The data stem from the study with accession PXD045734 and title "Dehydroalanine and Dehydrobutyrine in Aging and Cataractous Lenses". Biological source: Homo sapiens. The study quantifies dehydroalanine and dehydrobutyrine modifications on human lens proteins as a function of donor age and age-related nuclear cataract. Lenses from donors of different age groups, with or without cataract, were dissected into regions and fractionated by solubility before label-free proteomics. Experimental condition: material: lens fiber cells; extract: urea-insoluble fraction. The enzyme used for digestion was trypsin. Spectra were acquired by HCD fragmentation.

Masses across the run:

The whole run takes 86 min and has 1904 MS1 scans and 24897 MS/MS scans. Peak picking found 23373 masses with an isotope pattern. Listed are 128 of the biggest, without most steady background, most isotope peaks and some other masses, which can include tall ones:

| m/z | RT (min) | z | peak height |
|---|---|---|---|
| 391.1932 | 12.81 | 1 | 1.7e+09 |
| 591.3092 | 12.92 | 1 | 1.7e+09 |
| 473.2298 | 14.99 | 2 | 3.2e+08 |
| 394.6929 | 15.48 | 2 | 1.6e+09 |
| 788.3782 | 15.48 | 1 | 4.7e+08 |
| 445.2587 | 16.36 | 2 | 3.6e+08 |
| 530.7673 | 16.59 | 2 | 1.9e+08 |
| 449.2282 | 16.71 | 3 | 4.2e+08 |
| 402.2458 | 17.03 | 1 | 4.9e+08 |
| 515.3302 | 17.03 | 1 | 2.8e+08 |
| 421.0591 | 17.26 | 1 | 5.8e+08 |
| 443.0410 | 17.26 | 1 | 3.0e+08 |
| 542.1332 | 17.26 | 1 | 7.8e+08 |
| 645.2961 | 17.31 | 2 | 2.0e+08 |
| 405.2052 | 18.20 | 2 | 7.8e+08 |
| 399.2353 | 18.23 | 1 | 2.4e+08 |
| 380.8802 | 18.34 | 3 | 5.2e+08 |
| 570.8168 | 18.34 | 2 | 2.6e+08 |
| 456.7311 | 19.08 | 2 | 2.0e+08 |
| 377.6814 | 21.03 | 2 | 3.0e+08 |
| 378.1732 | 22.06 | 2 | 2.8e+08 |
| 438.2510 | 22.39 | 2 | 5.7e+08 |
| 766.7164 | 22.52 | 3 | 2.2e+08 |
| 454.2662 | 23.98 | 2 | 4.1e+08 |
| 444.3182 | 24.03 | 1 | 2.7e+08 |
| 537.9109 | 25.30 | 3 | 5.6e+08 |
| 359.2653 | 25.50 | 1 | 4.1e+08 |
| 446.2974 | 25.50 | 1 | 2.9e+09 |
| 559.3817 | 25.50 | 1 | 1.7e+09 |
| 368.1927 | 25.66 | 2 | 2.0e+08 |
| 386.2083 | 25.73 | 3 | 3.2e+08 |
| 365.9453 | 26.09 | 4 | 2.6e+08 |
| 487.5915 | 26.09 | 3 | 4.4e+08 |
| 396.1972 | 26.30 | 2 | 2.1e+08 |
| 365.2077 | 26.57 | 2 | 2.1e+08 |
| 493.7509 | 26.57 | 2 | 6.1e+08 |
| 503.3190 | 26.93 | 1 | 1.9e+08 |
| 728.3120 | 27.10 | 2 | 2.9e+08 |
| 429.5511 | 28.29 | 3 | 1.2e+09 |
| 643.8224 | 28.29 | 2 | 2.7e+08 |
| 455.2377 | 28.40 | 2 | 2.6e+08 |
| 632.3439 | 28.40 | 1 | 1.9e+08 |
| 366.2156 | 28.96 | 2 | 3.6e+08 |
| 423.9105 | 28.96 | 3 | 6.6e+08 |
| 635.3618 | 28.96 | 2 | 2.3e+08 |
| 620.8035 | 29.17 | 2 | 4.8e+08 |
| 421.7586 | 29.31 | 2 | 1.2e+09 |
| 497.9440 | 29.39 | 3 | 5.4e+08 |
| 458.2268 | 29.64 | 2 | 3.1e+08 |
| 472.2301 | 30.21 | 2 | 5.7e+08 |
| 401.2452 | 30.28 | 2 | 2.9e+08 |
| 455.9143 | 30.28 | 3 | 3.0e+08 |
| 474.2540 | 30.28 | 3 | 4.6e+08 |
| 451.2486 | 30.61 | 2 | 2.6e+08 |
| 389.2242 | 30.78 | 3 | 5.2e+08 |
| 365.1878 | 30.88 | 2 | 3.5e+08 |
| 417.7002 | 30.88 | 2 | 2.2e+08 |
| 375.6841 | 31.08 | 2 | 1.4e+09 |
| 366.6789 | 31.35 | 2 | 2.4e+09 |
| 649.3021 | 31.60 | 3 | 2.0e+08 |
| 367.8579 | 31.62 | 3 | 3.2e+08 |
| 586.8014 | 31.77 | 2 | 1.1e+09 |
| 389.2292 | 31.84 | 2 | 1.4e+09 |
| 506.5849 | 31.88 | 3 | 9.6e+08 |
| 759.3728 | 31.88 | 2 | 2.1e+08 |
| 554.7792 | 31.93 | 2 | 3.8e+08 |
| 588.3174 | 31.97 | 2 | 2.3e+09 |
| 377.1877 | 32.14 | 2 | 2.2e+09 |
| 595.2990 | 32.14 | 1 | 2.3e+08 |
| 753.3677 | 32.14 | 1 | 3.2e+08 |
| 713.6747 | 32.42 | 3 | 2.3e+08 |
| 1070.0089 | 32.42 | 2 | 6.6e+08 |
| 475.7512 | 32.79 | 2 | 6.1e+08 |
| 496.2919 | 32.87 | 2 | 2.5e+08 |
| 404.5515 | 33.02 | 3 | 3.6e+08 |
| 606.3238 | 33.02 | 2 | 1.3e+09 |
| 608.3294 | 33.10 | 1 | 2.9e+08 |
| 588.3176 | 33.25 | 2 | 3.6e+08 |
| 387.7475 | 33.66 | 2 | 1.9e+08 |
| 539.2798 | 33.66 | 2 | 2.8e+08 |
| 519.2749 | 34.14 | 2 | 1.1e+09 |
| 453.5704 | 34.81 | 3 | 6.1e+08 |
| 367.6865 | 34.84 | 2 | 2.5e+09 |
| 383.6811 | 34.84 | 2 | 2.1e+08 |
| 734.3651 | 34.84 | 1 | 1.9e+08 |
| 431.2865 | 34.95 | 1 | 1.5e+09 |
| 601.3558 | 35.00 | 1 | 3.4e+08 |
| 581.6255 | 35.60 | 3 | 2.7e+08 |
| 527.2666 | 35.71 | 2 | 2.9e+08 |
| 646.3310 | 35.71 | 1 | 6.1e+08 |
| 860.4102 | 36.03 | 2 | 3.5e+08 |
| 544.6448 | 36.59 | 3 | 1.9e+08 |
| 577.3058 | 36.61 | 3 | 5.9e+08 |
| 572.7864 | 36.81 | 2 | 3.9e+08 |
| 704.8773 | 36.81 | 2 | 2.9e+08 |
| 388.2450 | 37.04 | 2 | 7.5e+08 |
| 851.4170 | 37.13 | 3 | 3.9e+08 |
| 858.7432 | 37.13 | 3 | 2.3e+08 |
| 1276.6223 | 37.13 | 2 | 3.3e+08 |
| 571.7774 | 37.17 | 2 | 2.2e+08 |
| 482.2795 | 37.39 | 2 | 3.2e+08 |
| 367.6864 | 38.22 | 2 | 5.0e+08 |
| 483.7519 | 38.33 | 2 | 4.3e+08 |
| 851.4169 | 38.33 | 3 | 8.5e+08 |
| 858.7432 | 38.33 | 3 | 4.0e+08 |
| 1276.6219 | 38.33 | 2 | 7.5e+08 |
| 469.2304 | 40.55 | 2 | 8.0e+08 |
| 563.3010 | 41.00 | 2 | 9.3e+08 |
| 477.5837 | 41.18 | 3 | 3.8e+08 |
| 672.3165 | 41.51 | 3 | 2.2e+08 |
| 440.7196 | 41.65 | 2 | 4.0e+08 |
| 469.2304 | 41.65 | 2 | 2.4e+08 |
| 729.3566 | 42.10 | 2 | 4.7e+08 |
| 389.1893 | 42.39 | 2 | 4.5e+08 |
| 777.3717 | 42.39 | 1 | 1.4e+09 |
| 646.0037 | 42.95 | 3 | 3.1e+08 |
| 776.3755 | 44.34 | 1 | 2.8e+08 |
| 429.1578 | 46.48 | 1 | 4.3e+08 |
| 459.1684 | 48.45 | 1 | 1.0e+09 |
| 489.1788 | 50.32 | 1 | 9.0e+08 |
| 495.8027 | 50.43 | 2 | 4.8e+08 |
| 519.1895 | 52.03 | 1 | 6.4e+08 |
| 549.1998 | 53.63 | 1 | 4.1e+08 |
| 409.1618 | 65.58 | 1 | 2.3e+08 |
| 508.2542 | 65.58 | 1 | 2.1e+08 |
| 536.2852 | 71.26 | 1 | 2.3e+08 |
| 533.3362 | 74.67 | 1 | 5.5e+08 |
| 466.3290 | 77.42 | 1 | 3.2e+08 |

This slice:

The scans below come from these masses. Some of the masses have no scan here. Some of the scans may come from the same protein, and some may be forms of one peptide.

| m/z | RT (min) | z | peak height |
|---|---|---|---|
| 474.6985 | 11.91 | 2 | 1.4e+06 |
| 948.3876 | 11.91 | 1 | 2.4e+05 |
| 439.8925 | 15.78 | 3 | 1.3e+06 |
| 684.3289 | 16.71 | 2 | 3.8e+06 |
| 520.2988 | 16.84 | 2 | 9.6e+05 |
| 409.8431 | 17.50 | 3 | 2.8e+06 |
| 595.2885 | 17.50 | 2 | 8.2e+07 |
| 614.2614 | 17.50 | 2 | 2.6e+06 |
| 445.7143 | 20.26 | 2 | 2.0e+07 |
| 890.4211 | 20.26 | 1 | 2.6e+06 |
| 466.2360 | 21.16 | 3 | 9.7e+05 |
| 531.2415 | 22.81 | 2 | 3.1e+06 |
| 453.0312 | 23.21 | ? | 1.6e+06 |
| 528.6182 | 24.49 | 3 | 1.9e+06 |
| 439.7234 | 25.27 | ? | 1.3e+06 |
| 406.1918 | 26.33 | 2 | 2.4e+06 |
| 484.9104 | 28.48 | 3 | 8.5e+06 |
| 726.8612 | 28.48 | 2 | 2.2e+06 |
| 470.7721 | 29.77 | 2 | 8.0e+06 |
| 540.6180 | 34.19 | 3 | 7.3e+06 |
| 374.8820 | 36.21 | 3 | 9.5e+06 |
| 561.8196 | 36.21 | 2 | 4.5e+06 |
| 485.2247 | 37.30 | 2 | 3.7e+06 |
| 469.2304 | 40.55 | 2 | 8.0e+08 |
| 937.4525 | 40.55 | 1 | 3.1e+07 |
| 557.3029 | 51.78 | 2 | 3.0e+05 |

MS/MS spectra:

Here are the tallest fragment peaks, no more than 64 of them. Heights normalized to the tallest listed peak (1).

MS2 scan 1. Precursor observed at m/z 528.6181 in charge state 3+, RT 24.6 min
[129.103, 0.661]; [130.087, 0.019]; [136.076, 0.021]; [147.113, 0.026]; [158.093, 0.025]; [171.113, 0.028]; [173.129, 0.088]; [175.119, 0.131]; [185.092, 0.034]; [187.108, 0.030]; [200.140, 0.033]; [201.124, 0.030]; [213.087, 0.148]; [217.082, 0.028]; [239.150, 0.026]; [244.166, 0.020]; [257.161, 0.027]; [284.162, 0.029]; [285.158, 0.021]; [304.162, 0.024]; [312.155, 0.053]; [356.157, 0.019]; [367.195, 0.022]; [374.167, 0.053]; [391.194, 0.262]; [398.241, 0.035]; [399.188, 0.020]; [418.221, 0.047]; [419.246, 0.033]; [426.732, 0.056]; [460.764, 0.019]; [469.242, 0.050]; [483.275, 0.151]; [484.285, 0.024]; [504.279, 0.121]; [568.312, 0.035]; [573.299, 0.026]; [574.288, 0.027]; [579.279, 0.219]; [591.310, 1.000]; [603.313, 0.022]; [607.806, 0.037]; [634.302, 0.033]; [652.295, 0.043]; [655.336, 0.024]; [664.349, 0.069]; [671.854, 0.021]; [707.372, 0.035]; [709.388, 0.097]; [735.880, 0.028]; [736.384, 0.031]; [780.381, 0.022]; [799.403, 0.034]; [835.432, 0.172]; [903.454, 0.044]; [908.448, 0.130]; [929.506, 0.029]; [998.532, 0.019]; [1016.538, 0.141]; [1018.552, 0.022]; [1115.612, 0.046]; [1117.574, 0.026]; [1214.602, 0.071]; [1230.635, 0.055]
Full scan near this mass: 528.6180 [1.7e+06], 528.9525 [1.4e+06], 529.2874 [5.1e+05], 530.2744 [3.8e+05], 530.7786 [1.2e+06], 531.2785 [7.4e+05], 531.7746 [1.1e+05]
Top candidate: GIATNDVGIQKDGAPK (tentative, 40%)
Peaks accounted for:
* 147.11 = y1
* 244.17 = y2
* 671.85 = y13^2+
* 707.37 = y14^2+
* 171.11 = b2
* 129.10 = y1-H2O
* 130.09 = y1-NH3
* 469.24 = y5-H2O

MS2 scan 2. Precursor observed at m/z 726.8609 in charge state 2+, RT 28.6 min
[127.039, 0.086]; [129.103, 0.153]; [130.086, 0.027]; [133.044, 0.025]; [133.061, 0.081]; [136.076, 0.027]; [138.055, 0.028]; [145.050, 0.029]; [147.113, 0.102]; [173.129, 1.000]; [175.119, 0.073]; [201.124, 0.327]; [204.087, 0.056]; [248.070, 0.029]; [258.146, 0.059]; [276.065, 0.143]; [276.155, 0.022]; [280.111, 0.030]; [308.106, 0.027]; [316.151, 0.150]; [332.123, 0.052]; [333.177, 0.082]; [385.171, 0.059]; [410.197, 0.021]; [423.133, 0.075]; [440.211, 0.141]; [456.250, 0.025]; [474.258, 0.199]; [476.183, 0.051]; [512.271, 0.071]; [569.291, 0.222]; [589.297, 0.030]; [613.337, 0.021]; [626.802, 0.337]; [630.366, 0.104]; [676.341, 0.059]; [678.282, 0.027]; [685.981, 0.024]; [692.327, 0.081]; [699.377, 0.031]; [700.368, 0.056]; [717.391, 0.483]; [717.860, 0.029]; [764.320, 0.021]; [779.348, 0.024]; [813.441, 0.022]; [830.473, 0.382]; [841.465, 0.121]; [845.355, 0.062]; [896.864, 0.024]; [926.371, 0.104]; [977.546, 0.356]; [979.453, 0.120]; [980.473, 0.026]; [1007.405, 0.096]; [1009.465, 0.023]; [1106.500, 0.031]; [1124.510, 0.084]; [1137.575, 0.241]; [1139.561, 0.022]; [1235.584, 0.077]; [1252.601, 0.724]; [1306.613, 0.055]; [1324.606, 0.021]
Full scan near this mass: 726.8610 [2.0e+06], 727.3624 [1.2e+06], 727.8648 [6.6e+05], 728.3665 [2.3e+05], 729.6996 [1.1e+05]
Top candidate: TVDC(cam)FISRPTEK (confident, 99%)
Peaks accounted for:
* 147.11 = y1
* 276.16 = y2
* 474.26 = y4
* 630.37 = y5
* 717.39 = y6
* 830.47 = y7
* 977.55 = y8
* 1137.58 = y9
* 569.29 = y9^2+
* 1252.60 = y10
* 626.80 = y10^2+
* 676.34 = y11^2+
* 201.12 = b2
* 316.15 = b3
* 476.18 = b4
* 1306.61 = b11
* 129.10 = y1-H2O
* 130.09 = y1-NH3
* 258.15 = y2-H2O
* 456.25 = y4-H2O
* 613.34 = y5-NH3
* 699.38 = y6-H2O
* 700.37 = y6-NH3
* 813.44 = y7-NH3
* 1235.58 = y10-NH3
* 173.13 = a2
* 717.86 = parent-H2O^2+
* 248.07 = int DC(cam)-CO
* 276.07 = int DC(cam)
* 280.11 = int C(cam)F-CO
* 308.11 = int C(cam)F
* 423.13 = int DC(cam)F
* 133.04 = Imm-C(cam)

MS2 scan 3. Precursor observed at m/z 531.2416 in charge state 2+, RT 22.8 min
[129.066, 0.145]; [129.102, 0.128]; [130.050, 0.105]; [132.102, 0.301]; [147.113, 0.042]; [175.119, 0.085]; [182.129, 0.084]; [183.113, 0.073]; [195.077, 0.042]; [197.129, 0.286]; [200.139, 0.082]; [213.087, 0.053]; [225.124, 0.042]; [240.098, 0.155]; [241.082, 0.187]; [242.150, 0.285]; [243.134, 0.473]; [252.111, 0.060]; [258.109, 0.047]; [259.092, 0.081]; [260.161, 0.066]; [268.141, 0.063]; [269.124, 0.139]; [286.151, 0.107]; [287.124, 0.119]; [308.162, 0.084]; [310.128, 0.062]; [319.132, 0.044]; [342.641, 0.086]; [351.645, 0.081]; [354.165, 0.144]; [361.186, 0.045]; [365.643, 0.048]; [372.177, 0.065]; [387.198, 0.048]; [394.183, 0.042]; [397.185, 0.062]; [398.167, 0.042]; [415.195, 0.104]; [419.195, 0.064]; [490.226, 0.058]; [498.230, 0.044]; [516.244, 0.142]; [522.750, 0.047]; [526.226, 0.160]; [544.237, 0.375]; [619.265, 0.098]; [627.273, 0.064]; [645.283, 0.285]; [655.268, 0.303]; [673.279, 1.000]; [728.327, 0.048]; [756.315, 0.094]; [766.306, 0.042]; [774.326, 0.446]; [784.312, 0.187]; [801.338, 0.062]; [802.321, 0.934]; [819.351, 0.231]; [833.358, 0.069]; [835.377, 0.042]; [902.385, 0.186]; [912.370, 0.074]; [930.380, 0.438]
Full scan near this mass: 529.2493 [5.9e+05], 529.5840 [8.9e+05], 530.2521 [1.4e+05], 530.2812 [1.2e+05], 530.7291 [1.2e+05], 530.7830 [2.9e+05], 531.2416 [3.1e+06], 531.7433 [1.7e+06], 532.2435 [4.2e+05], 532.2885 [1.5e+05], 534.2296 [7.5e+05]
Top candidate: EREEEEQL (confident, 99%)
Peaks accounted for:
* 132.10 = y1
* 260.16 = y2
* 286.15 = b2
* 415.20 = b3
* 544.24 = b4
* 673.28 = b5
* 802.32 = b6
* 930.38 = b7
* 242.15 = y2-H2O
* 243.13 = y2-NH3
* 372.18 = y3-NH3
* 268.14 = b2-H2O
* 269.12 = b2-NH3
* 397.19 = b3-H2O
* 398.17 = b3-NH3
* 526.23 = b4-H2O
* 655.27 = b5-H2O
* 784.31 = b6-H2O
* 912.37 = b7-H2O
* 387.20 = a3
* 516.24 = a4
* 645.28 = a5
* 774.33 = a6
* 902.39 = a7
* 240.10 = int EQ-H2O
* 241.08 = int EE-H2O
* 258.11 = int EQ
* 259.09 = int EE

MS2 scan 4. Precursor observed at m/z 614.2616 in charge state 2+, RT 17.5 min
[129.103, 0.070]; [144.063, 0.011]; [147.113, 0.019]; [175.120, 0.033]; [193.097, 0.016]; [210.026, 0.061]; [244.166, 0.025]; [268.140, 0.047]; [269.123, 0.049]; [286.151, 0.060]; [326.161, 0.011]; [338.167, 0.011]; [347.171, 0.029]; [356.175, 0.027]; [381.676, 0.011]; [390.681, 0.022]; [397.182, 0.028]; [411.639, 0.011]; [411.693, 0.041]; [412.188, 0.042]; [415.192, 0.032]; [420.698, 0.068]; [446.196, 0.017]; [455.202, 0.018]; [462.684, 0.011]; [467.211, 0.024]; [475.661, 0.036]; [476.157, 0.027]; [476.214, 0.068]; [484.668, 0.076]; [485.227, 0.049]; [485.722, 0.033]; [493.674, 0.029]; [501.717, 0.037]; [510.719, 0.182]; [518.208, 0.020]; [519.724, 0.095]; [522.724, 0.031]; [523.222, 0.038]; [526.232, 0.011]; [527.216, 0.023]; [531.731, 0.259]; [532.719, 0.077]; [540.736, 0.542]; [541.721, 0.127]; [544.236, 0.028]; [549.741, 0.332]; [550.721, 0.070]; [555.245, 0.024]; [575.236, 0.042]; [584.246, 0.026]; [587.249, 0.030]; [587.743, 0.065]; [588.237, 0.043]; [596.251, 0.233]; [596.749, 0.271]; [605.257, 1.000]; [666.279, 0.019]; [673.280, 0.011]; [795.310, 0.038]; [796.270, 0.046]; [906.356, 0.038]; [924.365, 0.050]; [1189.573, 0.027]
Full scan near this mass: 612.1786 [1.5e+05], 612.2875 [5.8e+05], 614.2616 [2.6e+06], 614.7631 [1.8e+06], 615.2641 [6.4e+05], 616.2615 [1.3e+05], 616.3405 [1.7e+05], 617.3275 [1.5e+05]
Against scan 3, this peptide measures about 166.04 Da heavier. Recurring here: that scan's b2, b3, b4 and b5.
Top candidate: EREEEEQLK + a calcium ion in place of two protons (+37.947 Da) (site open) (fairly confident, 90%)
Peaks accounted for:
* 147.11 = y1
* 555.25 = y4
* 549.74 = y8^2+
* 286.15 = b2
* 415.19 = b3
* 544.24 = b4
* 673.28 = b5
* 484.67 = b7^2+
* 129.10 = y1-H2O
* 666.28 = y5-H2O
* 924.37 = y7-H2O
* 462.68 = y7-H2O^2+
* 540.74 = y8-H2O^2+
* 268.14 = b2-H2O
* 269.12 = b2-NH3
* 397.18 = b3-H2O
* 475.66 = b7-H2O^2+
* 476.16 = b7-NH3^2+
* 605.26 = parent-H2O^2+

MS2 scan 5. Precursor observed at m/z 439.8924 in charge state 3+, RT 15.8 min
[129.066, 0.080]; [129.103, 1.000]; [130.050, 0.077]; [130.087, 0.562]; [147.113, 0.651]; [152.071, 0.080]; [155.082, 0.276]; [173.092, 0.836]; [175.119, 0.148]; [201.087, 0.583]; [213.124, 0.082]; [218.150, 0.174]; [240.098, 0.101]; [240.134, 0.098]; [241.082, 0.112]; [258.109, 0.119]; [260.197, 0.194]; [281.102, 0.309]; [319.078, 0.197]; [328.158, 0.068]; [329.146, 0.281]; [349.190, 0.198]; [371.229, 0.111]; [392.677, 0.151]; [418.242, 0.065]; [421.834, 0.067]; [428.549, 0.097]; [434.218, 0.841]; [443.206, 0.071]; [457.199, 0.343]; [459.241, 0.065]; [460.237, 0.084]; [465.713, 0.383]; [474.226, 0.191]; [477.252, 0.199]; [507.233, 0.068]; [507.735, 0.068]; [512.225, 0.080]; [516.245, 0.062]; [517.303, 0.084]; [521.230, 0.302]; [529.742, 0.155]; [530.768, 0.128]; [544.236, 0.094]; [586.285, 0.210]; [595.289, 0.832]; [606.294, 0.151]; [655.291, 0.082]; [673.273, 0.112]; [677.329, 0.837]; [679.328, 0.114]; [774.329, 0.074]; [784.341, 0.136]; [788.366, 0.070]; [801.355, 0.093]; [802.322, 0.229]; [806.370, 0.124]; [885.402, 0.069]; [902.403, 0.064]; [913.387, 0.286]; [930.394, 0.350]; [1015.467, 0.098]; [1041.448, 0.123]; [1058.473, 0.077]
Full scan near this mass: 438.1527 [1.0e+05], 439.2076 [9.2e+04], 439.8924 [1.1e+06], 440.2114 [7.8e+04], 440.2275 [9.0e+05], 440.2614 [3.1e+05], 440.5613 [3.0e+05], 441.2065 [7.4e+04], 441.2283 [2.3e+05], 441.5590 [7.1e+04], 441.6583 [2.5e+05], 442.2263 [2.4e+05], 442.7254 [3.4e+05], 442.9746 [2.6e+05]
Top candidate: KEREEEEQLK (confident, 99%)
Peaks accounted for:
* 147.11 = y1
* 260.20 = y2
* 517.30 = y4
* 530.77 = y8^2+
* 595.29 = y9^2+
* 465.71 = b7^2+
* 1058.47 = b8
* 529.74 = b8^2+
* 586.29 = b9^2+
* 129.10 = y1-H2O
* 130.09 = y1-NH3
* 371.23 = y3-NH3
* 240.13 = b2-H2O
* 328.16 = b5-NH3^2+
* 784.34 = b6-NH3
* 392.68 = b6-NH3^2+
* 913.39 = b7-NH3
* 457.20 = b7-NH3^2+
* 1041.45 = b8-NH3
* 521.23 = b8-NH3^2+
* 434.22 = parent-NH3^3+
* 240.10 = int EQ-H2O
* 258.11 = int EQ
* 544.24 = int EREE

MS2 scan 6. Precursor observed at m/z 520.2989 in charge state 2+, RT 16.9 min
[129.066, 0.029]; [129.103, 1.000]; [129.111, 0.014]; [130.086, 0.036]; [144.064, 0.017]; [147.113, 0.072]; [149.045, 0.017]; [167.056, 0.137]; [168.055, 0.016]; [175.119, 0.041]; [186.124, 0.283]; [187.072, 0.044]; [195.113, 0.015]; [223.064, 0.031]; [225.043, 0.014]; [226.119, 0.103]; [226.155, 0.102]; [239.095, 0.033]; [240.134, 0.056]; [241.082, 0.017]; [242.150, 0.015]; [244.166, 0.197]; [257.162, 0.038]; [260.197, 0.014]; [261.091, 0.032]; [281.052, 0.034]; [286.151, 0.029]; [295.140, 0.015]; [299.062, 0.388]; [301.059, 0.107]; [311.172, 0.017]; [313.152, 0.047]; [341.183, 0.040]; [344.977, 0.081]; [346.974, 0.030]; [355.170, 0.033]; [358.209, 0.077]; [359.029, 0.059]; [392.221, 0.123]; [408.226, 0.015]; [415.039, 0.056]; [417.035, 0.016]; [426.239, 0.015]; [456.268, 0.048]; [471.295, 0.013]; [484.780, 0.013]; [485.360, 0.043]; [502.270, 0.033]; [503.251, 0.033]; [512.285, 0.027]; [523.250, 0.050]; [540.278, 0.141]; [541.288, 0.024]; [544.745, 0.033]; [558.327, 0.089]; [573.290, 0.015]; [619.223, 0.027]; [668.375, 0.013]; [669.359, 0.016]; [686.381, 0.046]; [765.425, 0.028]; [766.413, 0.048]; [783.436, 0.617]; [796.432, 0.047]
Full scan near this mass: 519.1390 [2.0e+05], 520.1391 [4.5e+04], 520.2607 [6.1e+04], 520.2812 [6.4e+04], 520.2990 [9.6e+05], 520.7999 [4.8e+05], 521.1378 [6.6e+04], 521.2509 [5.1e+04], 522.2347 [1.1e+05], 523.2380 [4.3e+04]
Top candidate: AGKPQSLNPK (confident, 99%)
Peaks accounted for:
* 147.11 = y1
* 244.17 = y2
* 358.21 = y3
* 471.30 = y4
* 558.33 = y5
* 686.38 = y6
* 783.44 = y7
* 392.22 = y7^2+
* 456.27 = y8^2+
* 484.78 = y9^2+
* 129.07 = b2
* 257.16 = b3
* 796.43 = b8
* 129.10 = y1-H2O
* 130.09 = y1-NH3
* 226.16 = y2-H2O
* 341.18 = y3-NH3
* 668.38 = y6-H2O
* 669.36 = y6-NH3
* 765.43 = y7-H2O
* 766.41 = y7-NH3
* 240.13 = b3-NH3
* 295.14 = int PQS-H2O
* 313.15 = int PQS
* 426.24 = int PQSL
* 540.28 = int PQSLN

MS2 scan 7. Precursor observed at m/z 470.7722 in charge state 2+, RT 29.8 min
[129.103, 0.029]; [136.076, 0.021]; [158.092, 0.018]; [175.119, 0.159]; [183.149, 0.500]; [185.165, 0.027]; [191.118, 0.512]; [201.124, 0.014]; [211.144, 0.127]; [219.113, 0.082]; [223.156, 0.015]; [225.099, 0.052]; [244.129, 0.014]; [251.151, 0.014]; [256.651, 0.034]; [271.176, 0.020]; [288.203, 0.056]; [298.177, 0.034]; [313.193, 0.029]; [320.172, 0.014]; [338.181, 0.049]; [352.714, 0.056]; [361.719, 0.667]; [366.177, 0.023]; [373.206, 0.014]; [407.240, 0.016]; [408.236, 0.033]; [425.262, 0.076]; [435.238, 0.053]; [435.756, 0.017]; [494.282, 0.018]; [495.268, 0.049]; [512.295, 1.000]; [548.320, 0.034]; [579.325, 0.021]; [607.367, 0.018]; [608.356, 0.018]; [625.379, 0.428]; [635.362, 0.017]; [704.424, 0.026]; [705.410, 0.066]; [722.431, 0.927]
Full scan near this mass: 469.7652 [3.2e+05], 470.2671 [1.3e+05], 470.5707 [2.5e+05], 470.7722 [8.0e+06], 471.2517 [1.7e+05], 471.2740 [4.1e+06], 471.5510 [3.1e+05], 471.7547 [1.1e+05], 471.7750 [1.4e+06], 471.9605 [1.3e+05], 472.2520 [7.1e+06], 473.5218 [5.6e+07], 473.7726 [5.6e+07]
Top candidate: AFPISHIR (confident, 99%)
Peaks accounted for:
* 175.12 = y1
* 288.20 = y2
* 425.26 = y3
* 512.30 = y4
* 256.65 = y4^2+
* 625.38 = y5
* 313.19 = y5^2+
* 722.43 = y6
* 361.72 = y6^2+
* 219.11 = b2
* 158.09 = y1-NH3
* 271.18 = y2-NH3
* 408.24 = y3-NH3
* 494.28 = y4-H2O
* 495.27 = y4-NH3
* 607.37 = y5-H2O
* 608.36 = y5-NH3
* 704.42 = y6-H2O
* 705.41 = y6-NH3
* 352.71 = y6-H2O^2+
* 191.12 = a2
* 183.15 = int PI-CO
* 201.12 = int IS
* 211.14 = int PI
* 223.16 = int HI-CO
* 225.10 = int SH
* 251.15 = int HI
* 298.18 = int PIS
* 320.17 = int ISH-H2O
* 338.18 = int ISH
* 435.24 = int PISH
* 548.32 = int PISHI

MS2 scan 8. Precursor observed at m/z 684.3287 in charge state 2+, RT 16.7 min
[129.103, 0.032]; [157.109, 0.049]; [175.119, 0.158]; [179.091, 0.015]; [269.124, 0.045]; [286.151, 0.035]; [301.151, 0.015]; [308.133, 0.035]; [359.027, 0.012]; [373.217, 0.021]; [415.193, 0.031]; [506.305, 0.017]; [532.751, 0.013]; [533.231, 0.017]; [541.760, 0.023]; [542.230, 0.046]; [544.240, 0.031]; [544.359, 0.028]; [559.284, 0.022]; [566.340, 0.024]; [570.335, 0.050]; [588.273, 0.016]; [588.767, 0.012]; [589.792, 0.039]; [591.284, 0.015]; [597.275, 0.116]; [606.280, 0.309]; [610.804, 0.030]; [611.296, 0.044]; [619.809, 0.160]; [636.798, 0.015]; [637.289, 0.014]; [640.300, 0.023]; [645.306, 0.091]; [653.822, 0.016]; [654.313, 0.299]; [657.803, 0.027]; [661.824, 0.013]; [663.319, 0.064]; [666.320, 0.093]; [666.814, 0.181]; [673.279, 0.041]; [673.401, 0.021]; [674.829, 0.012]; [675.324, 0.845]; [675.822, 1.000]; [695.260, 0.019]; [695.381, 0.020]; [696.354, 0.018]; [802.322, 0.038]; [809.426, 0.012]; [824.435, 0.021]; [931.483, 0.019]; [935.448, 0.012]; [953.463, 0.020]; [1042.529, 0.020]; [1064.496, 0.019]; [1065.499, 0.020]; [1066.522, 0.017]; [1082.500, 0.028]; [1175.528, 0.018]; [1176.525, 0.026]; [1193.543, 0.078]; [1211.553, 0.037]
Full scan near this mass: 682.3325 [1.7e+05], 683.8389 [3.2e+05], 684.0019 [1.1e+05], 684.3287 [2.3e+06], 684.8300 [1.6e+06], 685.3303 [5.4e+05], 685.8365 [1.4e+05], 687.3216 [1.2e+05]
Compared with scan 3, this peptide measures about 306.17 Da heavier. The peaks in common include that scan's b2, b3, b4 and b5.
Top candidate: EREEEEQLKR and a sodium ion in place of a proton (+21.982 Da), position not fixed by the fragments (fairly confident, 90%)
Peaks accounted for:
* 175.12 = y1
* 544.36 = y4
* 695.38 = y5
* 824.44 = y6
* 953.46 = y7
* 1082.50 = y8
* 541.76 = y8^2+
* 619.81 = y9^2+
* 286.15 = b2
* 415.19 = b3
* 544.24 = b4
* 673.28 = b5
* 533.23 = b8^2+
* 1193.54 = b9
* 597.28 = b9^2+
* 157.11 = y1-H2O
* 935.45 = y7-H2O
* 1064.50 = y8-H2O
* 532.75 = y8-H2O^2+
* 610.80 = y9-H2O^2+
* 611.30 = y9-NH3^2+
* 269.12 = b2-NH3
* 1175.53 = b9-H2O
* 1176.53 = b9-NH3
* 588.27 = b9-H2O^2+
* 588.77 = b9-NH3^2+
* 675.32 = parent-H2O^2+
* 675.82 = parent-NH3^2+
* 1065.50 = y8-H2O 13C

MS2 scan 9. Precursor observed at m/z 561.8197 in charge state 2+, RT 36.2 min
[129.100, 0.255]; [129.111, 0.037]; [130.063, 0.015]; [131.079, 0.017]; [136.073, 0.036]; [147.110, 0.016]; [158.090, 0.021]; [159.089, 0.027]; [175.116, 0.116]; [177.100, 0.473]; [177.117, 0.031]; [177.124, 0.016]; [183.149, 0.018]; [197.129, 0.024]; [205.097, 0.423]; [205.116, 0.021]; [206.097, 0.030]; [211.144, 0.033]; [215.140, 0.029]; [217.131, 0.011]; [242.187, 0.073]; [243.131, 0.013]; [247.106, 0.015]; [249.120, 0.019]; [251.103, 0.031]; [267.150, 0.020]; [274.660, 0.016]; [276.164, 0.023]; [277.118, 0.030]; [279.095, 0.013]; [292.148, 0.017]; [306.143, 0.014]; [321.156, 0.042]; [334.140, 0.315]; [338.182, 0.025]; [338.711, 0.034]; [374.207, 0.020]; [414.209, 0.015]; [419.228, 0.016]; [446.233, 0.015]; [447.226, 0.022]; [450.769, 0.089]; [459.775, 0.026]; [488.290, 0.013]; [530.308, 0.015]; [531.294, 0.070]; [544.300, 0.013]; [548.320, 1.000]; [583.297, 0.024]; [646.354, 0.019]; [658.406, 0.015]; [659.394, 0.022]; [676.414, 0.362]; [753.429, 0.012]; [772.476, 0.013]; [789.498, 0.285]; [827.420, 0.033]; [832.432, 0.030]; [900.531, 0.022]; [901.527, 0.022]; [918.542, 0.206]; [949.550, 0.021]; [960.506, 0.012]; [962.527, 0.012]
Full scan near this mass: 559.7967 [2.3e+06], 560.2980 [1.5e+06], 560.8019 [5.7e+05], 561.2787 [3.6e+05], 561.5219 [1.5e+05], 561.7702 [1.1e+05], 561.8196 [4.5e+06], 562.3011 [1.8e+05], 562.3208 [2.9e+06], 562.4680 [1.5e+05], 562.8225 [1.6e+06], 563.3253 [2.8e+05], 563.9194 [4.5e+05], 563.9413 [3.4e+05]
Top candidate: GFELKPLYR (confident, 99%)
Peaks accounted for:
* 175.12 = y1
* 338.18 = y2
* 548.32 = y4
* 274.66 = y4^2+
* 676.41 = y5
* 338.71 = y5^2+
* 789.50 = y6
* 918.54 = y7
* 459.78 = y7^2+
* 205.10 = b2
* 334.14 = b3
* 447.23 = b4
* 158.09 = y1-NH3
* 321.16 = y2-NH3
* 530.31 = y4-H2O
* 531.29 = y4-NH3
* 659.39 = y5-NH3
* 772.48 = y6-NH3
* 900.53 = y7-H2O
* 450.77 = y7-H2O^2+
* 177.10 = a2
* 306.14 = a3
* 419.23 = a4
* 183.15 = int PL-CO
* 211.14 = int PL
* 242.19 = int LK
* 277.12 = int FE
* 374.21 = int PLY
* 136.07 = Imm-Y
* 901.53 = y7-H2O 13C

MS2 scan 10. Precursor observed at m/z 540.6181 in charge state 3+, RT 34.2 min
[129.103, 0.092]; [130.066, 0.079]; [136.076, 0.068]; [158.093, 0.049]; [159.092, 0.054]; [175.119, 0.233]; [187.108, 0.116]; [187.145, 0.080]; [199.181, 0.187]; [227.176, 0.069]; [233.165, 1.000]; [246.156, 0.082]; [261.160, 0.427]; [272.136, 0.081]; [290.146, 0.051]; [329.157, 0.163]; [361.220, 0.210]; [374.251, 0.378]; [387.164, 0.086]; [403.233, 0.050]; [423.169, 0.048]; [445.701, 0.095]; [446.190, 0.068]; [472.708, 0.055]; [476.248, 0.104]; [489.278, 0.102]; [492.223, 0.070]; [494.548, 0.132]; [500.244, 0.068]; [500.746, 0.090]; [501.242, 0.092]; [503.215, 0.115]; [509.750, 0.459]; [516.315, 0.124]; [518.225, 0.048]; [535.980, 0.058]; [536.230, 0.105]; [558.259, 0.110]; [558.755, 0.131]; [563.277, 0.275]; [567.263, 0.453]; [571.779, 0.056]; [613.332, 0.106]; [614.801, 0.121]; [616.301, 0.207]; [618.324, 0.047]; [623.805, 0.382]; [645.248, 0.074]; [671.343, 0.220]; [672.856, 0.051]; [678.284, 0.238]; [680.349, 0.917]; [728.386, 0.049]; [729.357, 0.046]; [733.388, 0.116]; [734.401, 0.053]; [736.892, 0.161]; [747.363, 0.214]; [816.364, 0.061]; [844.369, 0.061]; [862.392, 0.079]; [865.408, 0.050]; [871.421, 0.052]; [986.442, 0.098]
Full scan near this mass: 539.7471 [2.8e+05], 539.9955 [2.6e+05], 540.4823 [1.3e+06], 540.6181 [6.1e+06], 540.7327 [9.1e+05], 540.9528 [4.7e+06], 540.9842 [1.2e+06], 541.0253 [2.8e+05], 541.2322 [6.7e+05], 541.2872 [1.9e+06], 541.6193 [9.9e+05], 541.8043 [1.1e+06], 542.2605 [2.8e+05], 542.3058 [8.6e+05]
Top candidate: no confident match

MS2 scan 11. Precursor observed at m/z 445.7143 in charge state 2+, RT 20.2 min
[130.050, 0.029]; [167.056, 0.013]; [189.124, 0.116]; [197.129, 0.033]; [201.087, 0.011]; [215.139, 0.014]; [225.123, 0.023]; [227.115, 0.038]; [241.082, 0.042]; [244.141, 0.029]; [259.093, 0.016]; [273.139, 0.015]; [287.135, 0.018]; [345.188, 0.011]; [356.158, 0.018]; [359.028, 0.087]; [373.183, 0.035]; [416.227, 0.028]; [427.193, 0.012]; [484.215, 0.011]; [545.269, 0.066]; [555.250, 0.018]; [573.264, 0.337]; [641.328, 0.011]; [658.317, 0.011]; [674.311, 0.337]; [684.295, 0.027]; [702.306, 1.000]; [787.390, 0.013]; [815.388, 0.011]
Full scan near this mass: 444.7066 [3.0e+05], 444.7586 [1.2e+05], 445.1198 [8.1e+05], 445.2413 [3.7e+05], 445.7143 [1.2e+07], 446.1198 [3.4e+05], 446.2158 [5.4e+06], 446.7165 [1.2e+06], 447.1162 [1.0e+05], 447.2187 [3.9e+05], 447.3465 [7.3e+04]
Top candidate: SREAEELG (confident, 98%)
Peaks accounted for:
* 189.12 = y2
* 244.14 = b2
* 373.18 = b3
* 573.26 = b5
* 287.14 = b5^2+
* 702.31 = b6
* 815.39 = b7
* 227.12 = b2-NH3
* 356.16 = b3-NH3
* 427.19 = b4-NH3
* 555.25 = b5-H2O
* 684.30 = b6-H2O
* 345.19 = a3
* 545.27 = a5
* 674.31 = a6
* 787.39 = a7
* 201.09 = int EA
* 241.08 = int EE-H2O
* 259.09 = int EE

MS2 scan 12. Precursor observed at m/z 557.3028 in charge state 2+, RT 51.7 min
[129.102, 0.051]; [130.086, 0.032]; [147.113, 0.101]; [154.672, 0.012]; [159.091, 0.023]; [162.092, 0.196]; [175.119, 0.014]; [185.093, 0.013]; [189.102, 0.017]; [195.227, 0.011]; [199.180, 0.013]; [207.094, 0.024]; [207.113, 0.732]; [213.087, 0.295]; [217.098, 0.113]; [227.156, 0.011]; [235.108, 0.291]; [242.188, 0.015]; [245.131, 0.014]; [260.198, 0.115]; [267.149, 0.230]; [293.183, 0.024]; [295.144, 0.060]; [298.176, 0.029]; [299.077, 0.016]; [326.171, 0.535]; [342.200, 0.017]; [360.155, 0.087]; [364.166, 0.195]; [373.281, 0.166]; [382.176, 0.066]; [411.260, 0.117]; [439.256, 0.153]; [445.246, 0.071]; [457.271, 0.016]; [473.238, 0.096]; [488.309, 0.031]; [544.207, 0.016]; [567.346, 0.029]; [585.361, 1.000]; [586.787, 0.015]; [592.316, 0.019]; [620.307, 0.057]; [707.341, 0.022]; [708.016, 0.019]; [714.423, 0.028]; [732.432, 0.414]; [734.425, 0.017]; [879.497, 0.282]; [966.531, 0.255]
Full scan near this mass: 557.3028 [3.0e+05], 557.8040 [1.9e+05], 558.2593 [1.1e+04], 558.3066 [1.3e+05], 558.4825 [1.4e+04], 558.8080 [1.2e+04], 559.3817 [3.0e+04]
Top candidate: FSFFPDLLK (confident, 99%)
Peaks accounted for:
* 147.11 = y1
* 260.20 = y2
* 373.28 = y3
* 488.31 = y4
* 585.36 = y5
* 293.18 = y5^2+
* 732.43 = y6
* 879.50 = y7
* 966.53 = y8
* 235.11 = b2
* 382.18 = b3
* 129.10 = y1-H2O
* 130.09 = y1-NH3
* 242.19 = y2-H2O
* 567.35 = y5-H2O
* 714.42 = y6-H2O
* 217.10 = b2-H2O
* 364.17 = b3-H2O
* 207.11 = a2
* 185.09 = int PD-CO
* 213.09 = int PD
* 267.15 = int FF-CO
* 295.14 = int FF
* 326.17 = int PDL
* 342.20 = int DLL
* 360.16 = int FPD
* 439.26 = int PDLL
* 473.24 = int FPDL

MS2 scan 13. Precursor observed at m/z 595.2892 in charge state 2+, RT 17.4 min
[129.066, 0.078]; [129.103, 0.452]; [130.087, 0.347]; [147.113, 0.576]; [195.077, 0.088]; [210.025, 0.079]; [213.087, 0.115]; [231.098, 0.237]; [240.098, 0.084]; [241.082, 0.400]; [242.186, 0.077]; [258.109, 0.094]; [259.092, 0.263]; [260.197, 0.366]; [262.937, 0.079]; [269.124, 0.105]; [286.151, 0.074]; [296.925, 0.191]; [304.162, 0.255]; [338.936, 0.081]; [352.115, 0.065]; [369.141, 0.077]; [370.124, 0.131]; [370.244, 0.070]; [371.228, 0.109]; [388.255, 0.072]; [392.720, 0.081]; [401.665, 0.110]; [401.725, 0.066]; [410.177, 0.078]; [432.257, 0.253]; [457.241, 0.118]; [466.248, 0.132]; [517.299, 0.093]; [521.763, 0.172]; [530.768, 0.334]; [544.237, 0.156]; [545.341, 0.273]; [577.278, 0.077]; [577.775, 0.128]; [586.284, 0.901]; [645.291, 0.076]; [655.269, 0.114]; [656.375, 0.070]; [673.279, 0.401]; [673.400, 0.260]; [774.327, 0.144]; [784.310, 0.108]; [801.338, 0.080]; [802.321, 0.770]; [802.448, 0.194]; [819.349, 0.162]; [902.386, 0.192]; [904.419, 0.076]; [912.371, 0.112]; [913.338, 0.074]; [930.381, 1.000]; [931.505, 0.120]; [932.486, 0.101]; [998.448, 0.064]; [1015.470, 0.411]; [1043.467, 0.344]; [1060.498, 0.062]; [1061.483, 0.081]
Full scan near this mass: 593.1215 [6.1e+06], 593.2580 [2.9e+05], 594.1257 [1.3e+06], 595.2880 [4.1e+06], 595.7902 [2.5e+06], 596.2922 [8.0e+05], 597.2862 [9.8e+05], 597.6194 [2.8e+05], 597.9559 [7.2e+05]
Compared with scan 4, the neutral mass is about 37.94 Da lighter. Shared peaks include scan 4's b2, b4, b5 and y1. Shifted by that mass, divided by the ion's charge: scan 4's y4 to 517.30, y8^2+ to 530.77.
Top candidate: EREEEEQLK (confident, 99%)
Peaks accounted for:
* 147.11 = y1
* 260.20 = y2
* 388.26 = y3
* 517.30 = y4
* 904.42 = y7
* 530.77 = y8^2+
* 286.15 = b2
* 544.24 = b4
* 673.28 = b5
* 802.32 = b6
* 401.67 = b6^2+
* 930.38 = b7
* 1043.47 = b8
* 129.10 = y1-H2O
* 130.09 = y1-NH3
* 242.19 = y2-H2O
* 370.24 = y3-H2O
* 371.23 = y3-NH3
* 521.76 = y8-H2O^2+
* 269.12 = b2-NH3
* 655.27 = b5-H2O
* 784.31 = b6-H2O
* 912.37 = b7-H2O
* 774.33 = a6
* 902.39 = a7
* 1015.47 = a8
* 586.28 = parent-H2O^2+
* 231.10 = int EE-CO
* 240.10 = int EQ-H2O
* 241.08 = int EE-H2O
* 258.11 = int EQ
* 259.09 = int EE

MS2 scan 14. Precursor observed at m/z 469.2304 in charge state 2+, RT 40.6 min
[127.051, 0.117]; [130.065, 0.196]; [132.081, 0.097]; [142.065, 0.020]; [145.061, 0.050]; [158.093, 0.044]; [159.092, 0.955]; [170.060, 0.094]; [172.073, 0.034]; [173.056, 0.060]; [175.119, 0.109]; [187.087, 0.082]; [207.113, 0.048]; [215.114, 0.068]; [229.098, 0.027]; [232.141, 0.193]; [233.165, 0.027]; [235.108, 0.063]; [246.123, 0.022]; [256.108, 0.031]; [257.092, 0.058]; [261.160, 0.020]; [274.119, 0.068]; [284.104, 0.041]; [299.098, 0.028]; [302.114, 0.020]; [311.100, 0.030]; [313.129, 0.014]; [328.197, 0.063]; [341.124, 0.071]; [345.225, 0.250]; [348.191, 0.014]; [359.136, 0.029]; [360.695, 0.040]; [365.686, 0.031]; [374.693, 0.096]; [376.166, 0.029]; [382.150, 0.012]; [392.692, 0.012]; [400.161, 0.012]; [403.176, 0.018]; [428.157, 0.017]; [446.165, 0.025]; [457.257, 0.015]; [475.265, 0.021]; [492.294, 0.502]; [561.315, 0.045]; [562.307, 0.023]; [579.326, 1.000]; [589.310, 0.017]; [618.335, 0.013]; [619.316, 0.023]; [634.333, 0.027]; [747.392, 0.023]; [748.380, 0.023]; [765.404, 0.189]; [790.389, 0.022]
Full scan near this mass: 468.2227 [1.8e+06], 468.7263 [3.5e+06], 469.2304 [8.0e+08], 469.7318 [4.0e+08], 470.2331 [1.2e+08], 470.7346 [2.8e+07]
Top candidate: GDWSFLGR (confident, 99%)
Peaks accounted for:
* 175.12 = y1
* 232.14 = y2
* 345.23 = y3
* 492.29 = y4
* 579.33 = y5
* 765.40 = y6
* 173.06 = b2
* 359.14 = b3
* 446.17 = b4
* 158.09 = y1-NH3
* 215.11 = y2-NH3
* 328.20 = y3-NH3
* 475.27 = y4-NH3
* 561.32 = y5-H2O
* 747.39 = y6-H2O
* 748.38 = y6-NH3
* 374.69 = y6-NH3^2+
* 341.12 = b3-H2O
* 428.16 = b4-H2O
* 145.06 = a2
* 207.11 = int SF-CO
* 233.17 = int FL-CO
* 235.11 = int SF
* 246.12 = int WS-CO
* 256.11 = int WS-H2O
* 261.16 = int FL
* 274.12 = int WS
* 302.11 = int DW
* 348.19 = int SFL
* 159.09 = Imm-W

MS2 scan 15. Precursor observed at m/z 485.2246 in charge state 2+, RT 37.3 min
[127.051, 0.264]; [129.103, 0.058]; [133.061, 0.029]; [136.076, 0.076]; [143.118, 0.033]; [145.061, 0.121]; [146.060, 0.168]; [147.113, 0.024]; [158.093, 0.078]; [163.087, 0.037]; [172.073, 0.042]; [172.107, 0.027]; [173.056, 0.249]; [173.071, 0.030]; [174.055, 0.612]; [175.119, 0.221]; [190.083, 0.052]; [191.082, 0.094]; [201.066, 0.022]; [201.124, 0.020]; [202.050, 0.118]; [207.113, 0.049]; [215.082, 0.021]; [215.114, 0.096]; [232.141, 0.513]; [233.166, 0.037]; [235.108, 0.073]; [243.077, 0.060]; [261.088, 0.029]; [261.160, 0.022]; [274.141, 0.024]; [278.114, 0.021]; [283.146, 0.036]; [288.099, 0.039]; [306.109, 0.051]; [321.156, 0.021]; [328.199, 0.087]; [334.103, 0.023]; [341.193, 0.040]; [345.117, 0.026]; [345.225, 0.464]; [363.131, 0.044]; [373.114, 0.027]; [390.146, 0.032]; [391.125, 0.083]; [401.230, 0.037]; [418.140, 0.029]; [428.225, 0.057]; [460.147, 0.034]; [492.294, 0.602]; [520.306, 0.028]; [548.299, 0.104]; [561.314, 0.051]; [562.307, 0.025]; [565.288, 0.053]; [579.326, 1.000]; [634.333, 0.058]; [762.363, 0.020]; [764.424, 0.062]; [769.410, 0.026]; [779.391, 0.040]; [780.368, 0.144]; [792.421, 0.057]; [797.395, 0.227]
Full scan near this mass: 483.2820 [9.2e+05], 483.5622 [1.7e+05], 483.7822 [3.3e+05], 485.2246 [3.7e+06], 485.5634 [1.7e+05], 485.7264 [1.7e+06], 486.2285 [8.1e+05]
Against scan 14, the neutral mass is about 31.99 Da heavier. The peaks in common include that scan's b2, y1, y2, y3, y4 and y5. Moved by the same mass: scan 14's b3 to 391.13, y6 to 797.40.
Top candidate: GDW(diox)SFLGR (fairly confident, 90%)
Peaks accounted for:
* 175.12 = y1
* 232.14 = y2
* 345.23 = y3
* 492.29 = y4
* 579.33 = y5
* 797.40 = y6
* 173.06 = b2
* 391.13 = b3
* 158.09 = y1-NH3
* 215.11 = y2-NH3
* 328.20 = y3-NH3
* 561.31 = y5-H2O
* 779.39 = y6-H2O
* 780.37 = y6-NH3
* 373.11 = b3-H2O
* 460.15 = b4-H2O
* 145.06 = a2
* 363.13 = a3
* 207.11 = int SF-CO
* 233.17 = int FL-CO
* 235.11 = int SF
* 261.16 = int FL
* 278.11 = int W(diox)S-CO
* 288.10 = int W(diox)S-H2O
* 306.11 = int W(diox)S
* 334.10 = int DW(diox)

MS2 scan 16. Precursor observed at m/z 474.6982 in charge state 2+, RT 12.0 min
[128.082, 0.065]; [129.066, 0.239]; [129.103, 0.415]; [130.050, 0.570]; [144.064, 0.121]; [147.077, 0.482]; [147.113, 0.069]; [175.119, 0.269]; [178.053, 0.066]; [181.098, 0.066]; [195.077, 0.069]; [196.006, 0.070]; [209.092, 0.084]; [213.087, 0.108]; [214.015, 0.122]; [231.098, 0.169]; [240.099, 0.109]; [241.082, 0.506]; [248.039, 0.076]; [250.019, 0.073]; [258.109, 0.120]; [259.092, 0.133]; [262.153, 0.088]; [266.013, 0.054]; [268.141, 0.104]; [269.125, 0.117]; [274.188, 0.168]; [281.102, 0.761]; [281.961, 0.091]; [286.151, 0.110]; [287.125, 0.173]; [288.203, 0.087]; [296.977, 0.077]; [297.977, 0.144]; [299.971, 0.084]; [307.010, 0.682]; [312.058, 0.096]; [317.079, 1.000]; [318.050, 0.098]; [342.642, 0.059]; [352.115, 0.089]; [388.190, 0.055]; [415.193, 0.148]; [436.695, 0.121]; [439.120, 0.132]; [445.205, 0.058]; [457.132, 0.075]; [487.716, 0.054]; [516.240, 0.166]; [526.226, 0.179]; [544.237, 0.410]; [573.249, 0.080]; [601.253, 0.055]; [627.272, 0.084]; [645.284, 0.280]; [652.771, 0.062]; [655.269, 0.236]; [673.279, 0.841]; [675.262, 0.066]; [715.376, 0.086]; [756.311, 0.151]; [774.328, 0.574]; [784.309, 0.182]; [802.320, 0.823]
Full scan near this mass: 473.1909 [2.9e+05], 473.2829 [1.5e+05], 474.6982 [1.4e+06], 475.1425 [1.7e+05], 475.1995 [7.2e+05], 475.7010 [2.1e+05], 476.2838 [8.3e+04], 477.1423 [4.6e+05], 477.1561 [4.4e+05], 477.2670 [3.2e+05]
Against scan 3, this peptide measures about 113.09 Da lighter. Recurring here: that scan's b2, b3, b4, b5 and b6. Moved by the same mass: that scan's y2 to 147.08 (y1 here).
Top candidate: EREEEEQ (confident, 98%)
Peaks accounted for:
* 147.08 = y1
* 286.15 = b2
* 415.19 = b3
* 544.24 = b4
* 673.28 = b5
* 802.32 = b6
* 129.07 = y1-H2O
* 130.05 = y1-NH3
* 258.11 = y2-H2O
* 259.09 = y2-NH3
* 268.14 = b2-H2O
* 269.13 = b2-NH3
* 526.23 = b4-H2O
* 655.27 = b5-H2O
* 784.31 = b6-H2O
* 516.24 = a4
* 645.28 = a5
* 774.33 = a6

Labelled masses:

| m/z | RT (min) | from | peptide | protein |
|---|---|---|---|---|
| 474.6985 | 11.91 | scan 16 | EREEEEQ | GJA3 (or a close relative) |
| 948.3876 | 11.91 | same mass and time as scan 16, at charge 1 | EREEEEQ | GJA3 (or a close relative) |
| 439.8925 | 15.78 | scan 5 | KEREEEEQLK | GJA3 |
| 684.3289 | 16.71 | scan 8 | EREEEEQLKR with a sodium ion in place of a proton (+21.982 Da); the site is not settled | GJA3 |
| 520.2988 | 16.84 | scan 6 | AGKPQSLNPK | CRYBB2 |
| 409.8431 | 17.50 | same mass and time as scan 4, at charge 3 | EREEEEQLK plus a calcium ion in place of two protons (+37.947 Da), site not determined | GJA3 |
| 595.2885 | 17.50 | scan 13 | EREEEEQLK | GJA3 |
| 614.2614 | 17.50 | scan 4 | EREEEEQLK with a calcium ion in place of two protons (+37.947 Da) (unlocalised) | GJA3 |
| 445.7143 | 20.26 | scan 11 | SREAEELG | GJA8 |
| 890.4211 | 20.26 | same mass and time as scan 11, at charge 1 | SREAEELG | GJA8 |
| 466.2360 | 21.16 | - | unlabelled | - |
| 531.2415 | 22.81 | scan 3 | EREEEEQL | GJA3 |
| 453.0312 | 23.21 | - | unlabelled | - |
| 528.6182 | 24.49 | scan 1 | GIATNDVGIQKDGAPK (only a guess) | - |
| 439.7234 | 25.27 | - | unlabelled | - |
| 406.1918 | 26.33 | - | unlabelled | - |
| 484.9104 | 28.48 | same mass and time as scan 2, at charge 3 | TVDC(cam)FISRPTEK | GJA3 |
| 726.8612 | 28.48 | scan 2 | TVDC(cam)FISRPTEK | GJA3 |
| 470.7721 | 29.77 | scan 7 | AFPISHIR | GJA8 (or a close relative) |
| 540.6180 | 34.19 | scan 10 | unlabelled | - |
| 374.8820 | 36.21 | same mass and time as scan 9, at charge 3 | GFELKPLYR | GJA3 |
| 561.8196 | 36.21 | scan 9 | GFELKPLYR | GJA3 |
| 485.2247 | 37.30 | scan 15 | GDW(diox)SFLGR | GJA3 |
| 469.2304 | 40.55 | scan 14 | GDWSFLGR | GJA3 |
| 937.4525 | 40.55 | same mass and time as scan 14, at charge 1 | GDWSFLGR | GJA3 |
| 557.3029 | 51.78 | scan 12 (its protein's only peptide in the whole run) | FSFFPDLLK | CLRN1 (rests on one peptide) |

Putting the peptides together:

- Scans 2, 3, 4, 5, 8, 9, 13, 14, 15 and 16: 8 peptides of Gap junction alpha-3 protein (GJA3, Q9Y6H8). These scans cover residues 2-9, 107-117, 172-180 and 189-200 of its 435 residues. 1 of the peptides could also come from a close relative.
- Scans 7 and 11: 2 peptides of Gap junction alpha-8 protein (GJA8, P48165). These scans cover residues 69-76 and 108-115 of its 433 residues. 1 of the peptides could also come from a close relative.